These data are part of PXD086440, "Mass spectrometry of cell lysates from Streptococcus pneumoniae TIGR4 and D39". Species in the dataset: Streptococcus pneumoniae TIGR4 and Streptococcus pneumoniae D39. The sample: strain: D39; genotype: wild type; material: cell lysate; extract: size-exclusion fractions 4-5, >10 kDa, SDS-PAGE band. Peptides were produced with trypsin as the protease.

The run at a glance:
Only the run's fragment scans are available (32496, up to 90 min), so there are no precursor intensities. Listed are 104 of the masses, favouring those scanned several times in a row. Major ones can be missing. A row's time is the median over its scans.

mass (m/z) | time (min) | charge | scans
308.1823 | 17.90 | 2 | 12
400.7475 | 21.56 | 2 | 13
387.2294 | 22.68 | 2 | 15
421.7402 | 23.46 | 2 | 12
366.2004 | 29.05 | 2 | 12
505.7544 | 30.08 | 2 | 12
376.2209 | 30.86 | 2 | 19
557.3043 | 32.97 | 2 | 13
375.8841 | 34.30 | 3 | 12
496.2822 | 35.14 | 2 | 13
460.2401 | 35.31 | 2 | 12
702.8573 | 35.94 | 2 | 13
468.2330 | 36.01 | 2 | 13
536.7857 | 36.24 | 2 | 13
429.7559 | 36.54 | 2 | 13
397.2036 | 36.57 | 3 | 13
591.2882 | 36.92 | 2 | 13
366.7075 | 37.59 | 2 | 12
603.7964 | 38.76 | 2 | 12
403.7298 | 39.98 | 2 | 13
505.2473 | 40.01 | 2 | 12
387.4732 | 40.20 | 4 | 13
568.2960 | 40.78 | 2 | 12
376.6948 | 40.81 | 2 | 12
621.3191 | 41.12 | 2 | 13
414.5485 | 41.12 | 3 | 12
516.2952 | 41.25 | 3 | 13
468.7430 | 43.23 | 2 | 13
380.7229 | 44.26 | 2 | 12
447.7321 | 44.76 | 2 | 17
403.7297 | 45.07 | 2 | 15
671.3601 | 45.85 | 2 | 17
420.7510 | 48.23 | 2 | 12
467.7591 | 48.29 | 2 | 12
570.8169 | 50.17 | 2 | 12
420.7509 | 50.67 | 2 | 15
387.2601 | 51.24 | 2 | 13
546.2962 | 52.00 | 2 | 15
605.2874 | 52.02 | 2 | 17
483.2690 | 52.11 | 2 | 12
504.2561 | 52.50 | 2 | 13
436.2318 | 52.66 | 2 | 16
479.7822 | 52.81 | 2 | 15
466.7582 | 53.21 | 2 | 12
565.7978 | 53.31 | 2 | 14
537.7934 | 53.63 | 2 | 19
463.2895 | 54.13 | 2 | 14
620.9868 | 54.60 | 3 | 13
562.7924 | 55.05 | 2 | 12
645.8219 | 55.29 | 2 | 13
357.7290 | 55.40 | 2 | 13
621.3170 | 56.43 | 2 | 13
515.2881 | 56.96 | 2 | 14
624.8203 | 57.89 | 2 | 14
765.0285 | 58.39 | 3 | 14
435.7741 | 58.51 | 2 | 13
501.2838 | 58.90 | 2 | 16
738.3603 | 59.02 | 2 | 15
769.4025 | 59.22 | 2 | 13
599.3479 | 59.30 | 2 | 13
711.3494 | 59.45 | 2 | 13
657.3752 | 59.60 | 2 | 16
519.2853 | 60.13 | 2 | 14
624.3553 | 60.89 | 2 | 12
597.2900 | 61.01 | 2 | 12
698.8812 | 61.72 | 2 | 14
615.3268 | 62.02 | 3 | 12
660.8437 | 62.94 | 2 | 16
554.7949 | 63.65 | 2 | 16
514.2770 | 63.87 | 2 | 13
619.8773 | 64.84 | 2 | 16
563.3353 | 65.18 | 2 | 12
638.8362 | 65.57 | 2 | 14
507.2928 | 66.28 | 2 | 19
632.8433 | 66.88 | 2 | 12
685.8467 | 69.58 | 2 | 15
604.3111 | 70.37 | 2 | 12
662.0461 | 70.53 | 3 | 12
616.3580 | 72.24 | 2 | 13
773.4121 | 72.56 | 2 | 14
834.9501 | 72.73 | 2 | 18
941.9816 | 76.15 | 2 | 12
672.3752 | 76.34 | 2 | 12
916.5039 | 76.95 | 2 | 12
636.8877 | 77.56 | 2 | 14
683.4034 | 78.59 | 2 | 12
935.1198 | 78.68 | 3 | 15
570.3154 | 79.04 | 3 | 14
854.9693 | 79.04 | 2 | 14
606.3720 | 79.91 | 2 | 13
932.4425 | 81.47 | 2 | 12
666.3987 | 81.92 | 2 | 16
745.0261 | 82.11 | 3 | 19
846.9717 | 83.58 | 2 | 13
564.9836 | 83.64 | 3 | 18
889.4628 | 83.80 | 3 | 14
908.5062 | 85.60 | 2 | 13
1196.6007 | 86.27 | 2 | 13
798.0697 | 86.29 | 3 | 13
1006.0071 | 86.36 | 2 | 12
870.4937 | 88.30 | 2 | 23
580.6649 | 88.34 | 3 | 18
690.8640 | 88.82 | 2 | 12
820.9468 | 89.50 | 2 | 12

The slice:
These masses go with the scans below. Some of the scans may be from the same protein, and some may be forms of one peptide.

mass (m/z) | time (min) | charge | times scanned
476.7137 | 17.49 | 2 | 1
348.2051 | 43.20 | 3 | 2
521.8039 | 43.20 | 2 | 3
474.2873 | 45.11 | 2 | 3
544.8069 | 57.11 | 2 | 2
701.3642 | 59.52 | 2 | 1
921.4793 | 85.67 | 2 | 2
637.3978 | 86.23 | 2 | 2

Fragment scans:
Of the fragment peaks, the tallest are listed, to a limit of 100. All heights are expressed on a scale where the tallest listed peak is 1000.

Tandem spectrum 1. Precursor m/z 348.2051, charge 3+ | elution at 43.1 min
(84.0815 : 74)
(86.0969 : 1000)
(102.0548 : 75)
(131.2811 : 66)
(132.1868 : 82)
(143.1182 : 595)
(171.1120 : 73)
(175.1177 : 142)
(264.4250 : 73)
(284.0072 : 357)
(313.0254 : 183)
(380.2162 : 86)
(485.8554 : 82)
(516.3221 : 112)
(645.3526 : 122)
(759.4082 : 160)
Match: GLINEVNKR, confident, 98%
Source protein: D-alanine--D-alanyl carrier protein ligase (dltA, Q04HZ7)
Fragment matches: 175.12 is y1, 516.32 is y4, 759.41 is y6, 171.11 is b2, 143.12 is a2, 84.08 is Imm-K-NH3, 86.10 is Imm-L/I, 102.05 is Imm-E

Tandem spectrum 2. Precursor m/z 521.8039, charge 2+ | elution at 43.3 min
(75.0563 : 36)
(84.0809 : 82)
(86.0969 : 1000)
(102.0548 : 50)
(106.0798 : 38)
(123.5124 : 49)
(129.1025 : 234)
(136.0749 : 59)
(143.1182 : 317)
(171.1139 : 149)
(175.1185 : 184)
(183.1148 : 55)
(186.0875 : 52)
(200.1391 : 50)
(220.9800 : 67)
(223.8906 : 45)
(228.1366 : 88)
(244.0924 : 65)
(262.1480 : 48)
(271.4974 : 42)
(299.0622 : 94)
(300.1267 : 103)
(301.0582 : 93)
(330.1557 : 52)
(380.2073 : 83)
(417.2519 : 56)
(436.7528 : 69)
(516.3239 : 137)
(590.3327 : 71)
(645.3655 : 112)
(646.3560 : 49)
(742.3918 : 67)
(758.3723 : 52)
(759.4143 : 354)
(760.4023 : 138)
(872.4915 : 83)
Same neutral mass as scan 1, at another charge and at about the same time. Recurring here: that scan's b2, y1, y4 and y6.
Match: GLINEVNKR, confident, 99%
Source protein: D-alanine--D-alanyl carrier protein ligase (dltA, Q04HZ7)
Fragment matches: 175.12 is y1, 417.25 is y3, 516.32 is y4, 645.37 is y5, 759.41 is y6, 380.21 is y6 2+, 872.49 is y7, 436.75 is y7 2+, 171.11 is b2, 742.39 is y6-NH3, 143.12 is a2, 244.09 is int NE, 84.08 is Imm-K-NH3, 86.10 is Imm-L/I, 102.05 is Imm-E

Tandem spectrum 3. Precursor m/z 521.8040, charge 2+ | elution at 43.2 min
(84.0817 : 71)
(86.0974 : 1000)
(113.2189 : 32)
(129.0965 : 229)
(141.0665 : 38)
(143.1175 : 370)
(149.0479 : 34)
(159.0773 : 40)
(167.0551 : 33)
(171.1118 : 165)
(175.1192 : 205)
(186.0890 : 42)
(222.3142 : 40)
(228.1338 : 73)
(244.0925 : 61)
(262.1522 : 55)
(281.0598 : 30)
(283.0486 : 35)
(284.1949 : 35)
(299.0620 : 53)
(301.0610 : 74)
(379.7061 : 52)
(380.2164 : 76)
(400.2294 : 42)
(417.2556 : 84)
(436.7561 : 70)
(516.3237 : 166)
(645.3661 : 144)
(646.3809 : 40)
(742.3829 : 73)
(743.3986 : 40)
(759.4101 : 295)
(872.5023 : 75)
The same neutral mass as scan 1, at another charge and at about the same time. The peaks in common include that scan's b2, y1, y4 and y6.
Match: GLINEVNKR, confident, 99%
Source protein: D-alanine--D-alanyl carrier protein ligase (dltA, Q04HZ7)
Fragment matches: 175.12 is y1, 417.26 is y3, 516.32 is y4, 645.37 is y5, 759.41 is y6, 380.22 is y6 2+, 872.50 is y7, 436.76 is y7 2+, 171.11 is b2, 284.19 is b3, 400.23 is y3-NH3, 742.38 is y6-NH3, 143.12 is a2, 228.13 is int IN, 244.09 is int NE, 84.08 is Imm-K-NH3, 86.10 is Imm-L/I

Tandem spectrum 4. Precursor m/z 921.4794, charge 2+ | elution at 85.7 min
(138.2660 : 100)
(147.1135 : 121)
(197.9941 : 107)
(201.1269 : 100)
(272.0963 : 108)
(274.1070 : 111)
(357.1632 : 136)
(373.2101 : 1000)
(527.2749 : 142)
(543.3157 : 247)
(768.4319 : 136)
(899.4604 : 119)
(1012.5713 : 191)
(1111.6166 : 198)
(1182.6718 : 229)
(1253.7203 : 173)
Match: ADSDSLAAVIDQLGLPEK, fairly confident, 90%
Source protein: D-alanine--D-alanyl carrier protein ligase (dltA, Q04HZ7)
Fragment matches: 147.11 is y1, 373.21 is y3, 543.32 is y5, 1012.57 is y9, 1182.67 is y11, 1253.72 is y12, 274.11 is b3

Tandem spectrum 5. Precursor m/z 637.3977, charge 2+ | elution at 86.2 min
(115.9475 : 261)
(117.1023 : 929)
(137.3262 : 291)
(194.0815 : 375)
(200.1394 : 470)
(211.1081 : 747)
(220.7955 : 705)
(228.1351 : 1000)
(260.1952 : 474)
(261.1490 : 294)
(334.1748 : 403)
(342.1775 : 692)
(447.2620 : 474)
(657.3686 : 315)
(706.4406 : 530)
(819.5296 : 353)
Match: VQNLLAYVILK, confident, 99%
Source protein: D-alanine--D-alanyl carrier protein ligase (dltA, Q04HZ7)
Fragment matches: 260.20 is y2, 706.44 is y6, 819.53 is y7, 228.14 is b2, 342.18 is b3, 211.11 is b2-NH3, 200.14 is a2, 334.17 is int AYV

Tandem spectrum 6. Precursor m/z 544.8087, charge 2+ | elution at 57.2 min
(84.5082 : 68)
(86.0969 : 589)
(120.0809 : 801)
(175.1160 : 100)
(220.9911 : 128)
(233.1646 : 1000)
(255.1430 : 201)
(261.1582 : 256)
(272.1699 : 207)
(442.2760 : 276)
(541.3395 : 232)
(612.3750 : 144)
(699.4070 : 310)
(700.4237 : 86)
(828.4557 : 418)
Match: FIESAVAVPR, confident, 99%
Source protein: D-alanine--D-alanyl carrier protein ligase (dltA, Q04HZ7)
Fragment matches: 175.12 is y1, 272.17 is y2, 442.28 is y4, 541.34 is y5, 612.38 is y6, 699.41 is y7, 828.46 is y8, 261.16 is b2, 255.14 is y2-NH3, 233.16 is a2, 86.10 is Imm-L/I, 120.08 is Imm-F

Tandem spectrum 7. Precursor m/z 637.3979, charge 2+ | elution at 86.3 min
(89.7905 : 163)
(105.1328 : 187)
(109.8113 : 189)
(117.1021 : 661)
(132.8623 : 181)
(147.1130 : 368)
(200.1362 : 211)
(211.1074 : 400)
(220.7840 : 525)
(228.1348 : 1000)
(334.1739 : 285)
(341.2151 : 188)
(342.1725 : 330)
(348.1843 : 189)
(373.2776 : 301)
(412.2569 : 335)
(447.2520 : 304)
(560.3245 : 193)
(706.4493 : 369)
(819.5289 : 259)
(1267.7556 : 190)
The same precursor as scan 5 and at about the same time. The peaks in common include scan 5's b2, b3, y6 and y7.
Match: VQNLLAYVILK, confident, 99%
Source protein: D-alanine--D-alanyl carrier protein ligase (dltA, Q04HZ7)
Fragment matches: 147.11 is y1, 373.28 is y3, 706.45 is y6, 819.53 is y7, 228.13 is b2, 342.17 is b3, 211.11 is b2-NH3, 200.14 is a2, 334.17 is int AYV, 341.22 is int NLL, 412.26 is int NLLA

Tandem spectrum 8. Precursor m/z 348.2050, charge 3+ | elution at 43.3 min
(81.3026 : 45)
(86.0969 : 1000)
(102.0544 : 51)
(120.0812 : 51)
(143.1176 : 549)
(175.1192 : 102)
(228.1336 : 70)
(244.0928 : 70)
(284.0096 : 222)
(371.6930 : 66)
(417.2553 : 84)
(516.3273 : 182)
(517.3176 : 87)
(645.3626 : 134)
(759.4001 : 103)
The same neutral mass as scan 2, at another charge and at about the same time. Recurring here: that scan's y1, y3, y4, y5 and y6.
Match: GLINEVNKR, confident, 99%
Source protein: D-alanine--D-alanyl carrier protein ligase (dltA, Q04HZ7)
Fragment matches: 175.12 is y1, 417.26 is y3, 516.33 is y4, 645.36 is y5, 759.40 is y6, 371.69 is y6-NH3 2+, 143.12 is a2, 228.13 is int IN, 244.09 is int NE, 86.10 is Imm-L/I, 102.05 is Imm-E

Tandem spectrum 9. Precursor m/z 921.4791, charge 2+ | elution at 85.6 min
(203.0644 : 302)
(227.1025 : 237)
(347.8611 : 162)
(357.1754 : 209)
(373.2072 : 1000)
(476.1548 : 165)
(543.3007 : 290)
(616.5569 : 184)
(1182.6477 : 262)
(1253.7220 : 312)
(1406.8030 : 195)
Match: ADSDSLAAVIDQLGLPEK, tentative, 60%
Source protein: D-alanine--D-alanyl carrier protein ligase (dltA, Q04HZ7), if the peptide is right
Fragment matches: 373.21 is y3, 1253.72 is y12, 476.15 is b5, 203.06 is int DS, 227.10 is int PE, 357.18 is int IDQ

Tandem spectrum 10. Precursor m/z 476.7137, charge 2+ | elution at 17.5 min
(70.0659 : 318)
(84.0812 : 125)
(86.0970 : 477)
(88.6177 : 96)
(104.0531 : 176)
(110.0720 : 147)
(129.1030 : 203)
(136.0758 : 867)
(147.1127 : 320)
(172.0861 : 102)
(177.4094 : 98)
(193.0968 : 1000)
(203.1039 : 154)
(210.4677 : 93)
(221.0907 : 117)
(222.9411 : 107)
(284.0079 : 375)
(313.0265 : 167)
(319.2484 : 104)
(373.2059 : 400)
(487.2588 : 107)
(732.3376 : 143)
Match: GYMNNPEK, confident, 99%
Source protein: D-alanine--D-alanyl carrier protein ligase (dltA, Q04HZ7)
Fragment matches: 147.11 is y1, 373.21 is y3, 487.26 is y4, 732.34 is y6, 221.09 is b2, 129.10 is y1-H2O, 193.10 is a2, 70.07 is Imm-P, 84.08 is Imm-K-NH3, 104.05 is Imm-M, 136.08 is Imm-Y

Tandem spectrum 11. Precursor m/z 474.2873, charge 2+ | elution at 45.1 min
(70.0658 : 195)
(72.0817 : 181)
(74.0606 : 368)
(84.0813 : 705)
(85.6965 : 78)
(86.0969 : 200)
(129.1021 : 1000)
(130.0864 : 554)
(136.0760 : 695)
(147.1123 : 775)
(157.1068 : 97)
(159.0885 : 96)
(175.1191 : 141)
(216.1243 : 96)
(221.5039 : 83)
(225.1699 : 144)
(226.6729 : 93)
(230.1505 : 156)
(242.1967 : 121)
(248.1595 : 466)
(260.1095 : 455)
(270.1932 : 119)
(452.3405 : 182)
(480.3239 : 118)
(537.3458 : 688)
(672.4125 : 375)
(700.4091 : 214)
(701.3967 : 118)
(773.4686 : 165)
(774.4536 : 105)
Match: RLPIGYTK, confident, 99%
Source protein: D-alanine--D-alanyl carrier protein ligase (dltA, Q04HZ7)
Fragment matches: 147.11 is y1, 248.16 is y2, 270.19 is b2, 480.32 is b4, 537.35 is b5, 700.41 is b6, 129.10 is y1-H2O, 130.09 is y1-NH3, 230.15 is y2-H2O, 242.20 is a2, 672.41 is a6, 70.07 is Imm-P, 74.06 is Imm-T, 84.08 is Imm-K-NH3, 86.10 is Imm-L/I, 136.08 is Imm-Y

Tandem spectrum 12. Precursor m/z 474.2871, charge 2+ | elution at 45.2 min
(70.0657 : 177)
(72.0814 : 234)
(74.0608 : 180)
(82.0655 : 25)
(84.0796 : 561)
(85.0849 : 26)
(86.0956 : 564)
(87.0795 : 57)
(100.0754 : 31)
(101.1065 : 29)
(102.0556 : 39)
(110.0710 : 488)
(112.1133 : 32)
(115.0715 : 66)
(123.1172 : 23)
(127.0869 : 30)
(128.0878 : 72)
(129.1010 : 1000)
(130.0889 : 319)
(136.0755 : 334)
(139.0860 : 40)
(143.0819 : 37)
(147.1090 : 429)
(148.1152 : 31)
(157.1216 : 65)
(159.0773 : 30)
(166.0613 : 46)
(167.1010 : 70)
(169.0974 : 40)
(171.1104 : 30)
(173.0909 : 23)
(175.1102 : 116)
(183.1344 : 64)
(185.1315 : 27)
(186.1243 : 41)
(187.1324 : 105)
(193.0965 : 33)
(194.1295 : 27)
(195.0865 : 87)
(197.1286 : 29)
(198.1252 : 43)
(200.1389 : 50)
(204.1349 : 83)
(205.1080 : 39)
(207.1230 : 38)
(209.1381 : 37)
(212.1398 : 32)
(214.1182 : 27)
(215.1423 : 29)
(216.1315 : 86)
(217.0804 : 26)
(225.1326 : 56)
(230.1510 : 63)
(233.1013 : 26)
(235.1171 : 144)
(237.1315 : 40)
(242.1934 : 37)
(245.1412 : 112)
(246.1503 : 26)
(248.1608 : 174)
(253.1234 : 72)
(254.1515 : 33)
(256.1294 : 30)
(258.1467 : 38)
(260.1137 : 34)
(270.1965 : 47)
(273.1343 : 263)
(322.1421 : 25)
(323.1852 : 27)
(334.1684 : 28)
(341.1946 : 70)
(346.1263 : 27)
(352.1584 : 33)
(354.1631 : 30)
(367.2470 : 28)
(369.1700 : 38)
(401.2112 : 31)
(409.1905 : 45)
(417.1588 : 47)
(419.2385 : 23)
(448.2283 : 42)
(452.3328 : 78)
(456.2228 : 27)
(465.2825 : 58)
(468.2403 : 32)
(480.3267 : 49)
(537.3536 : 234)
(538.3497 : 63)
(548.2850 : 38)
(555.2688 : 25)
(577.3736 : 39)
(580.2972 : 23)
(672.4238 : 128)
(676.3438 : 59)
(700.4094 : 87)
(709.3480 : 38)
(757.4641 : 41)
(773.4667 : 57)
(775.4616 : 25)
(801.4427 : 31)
The same precursor as scan 11 and at about the same time. Recurring here: that scan's b2, b4, b5, b6 and y2.
Match: RLPIGYTK, fairly confident, 95%
Source protein: D-alanine--D-alanyl carrier protein ligase (dltA, Q04HZ7)
Fragment matches: 248.16 is y2, 468.24 is y4, 270.20 is b2, 367.25 is b3, 480.33 is b4, 537.35 is b5, 700.41 is b6, 129.10 is y1-H2O, 230.15 is y2-H2O, 773.47 is y7-H2O, 242.19 is a2, 452.33 is a4, 672.42 is a6, 465.28 is precursor-H2O 2+, 322.14 is int GYT, 70.07 is Imm-P, 74.06 is Imm-T, 84.08 is Imm-K-NH3, 86.10 is Imm-L/I, 101.11 is Imm-K, 136.08 is Imm-Y

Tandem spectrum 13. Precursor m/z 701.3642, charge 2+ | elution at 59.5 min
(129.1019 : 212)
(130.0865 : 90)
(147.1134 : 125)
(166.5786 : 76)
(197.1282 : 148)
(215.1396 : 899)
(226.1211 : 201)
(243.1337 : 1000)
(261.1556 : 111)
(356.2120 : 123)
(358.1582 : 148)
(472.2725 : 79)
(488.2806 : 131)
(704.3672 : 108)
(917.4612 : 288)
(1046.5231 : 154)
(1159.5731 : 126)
Match: IELEDVSQNLNK, confident, 99%
Source protein: D-alanine--D-alanyl carrier protein ligase (dltA, Q04HZ7)
Fragment matches: 147.11 is y1, 261.16 is y2, 488.28 is y4, 917.46 is y8, 1046.52 is y9, 1159.57 is y10, 243.13 is b2, 356.21 is b3, 129.10 is y1-H2O, 130.09 is y1-NH3, 215.14 is a2, 358.16 is int LED

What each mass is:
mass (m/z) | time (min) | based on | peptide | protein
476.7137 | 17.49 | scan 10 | GYMNNPEK | dltA
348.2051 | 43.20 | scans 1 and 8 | GLINEVNKR | dltA
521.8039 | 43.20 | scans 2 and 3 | GLINEVNKR | dltA
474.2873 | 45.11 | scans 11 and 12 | RLPIGYTK | dltA
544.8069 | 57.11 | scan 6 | FIESAVAVPR | dltA
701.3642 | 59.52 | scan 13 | IELEDVSQNLNK | dltA
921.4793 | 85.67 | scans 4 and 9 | ADSDSLAAVIDQLGLPEK | dltA
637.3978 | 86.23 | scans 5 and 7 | VQNLLAYVILK | dltA

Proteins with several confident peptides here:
- Scans 1, 2, 3, 4, 5, 6, 7, 8, 10, 11, 12 and 13: 7 peptides of D-alanine--D-alanyl carrier protein ligase (dltA, Q04HZ7). These scans cover residues 40-57, 324-331, 364-371, 416-427, 430-439, 446-456 and 508-516 of its 516 residues. Scan 9 may belong here too.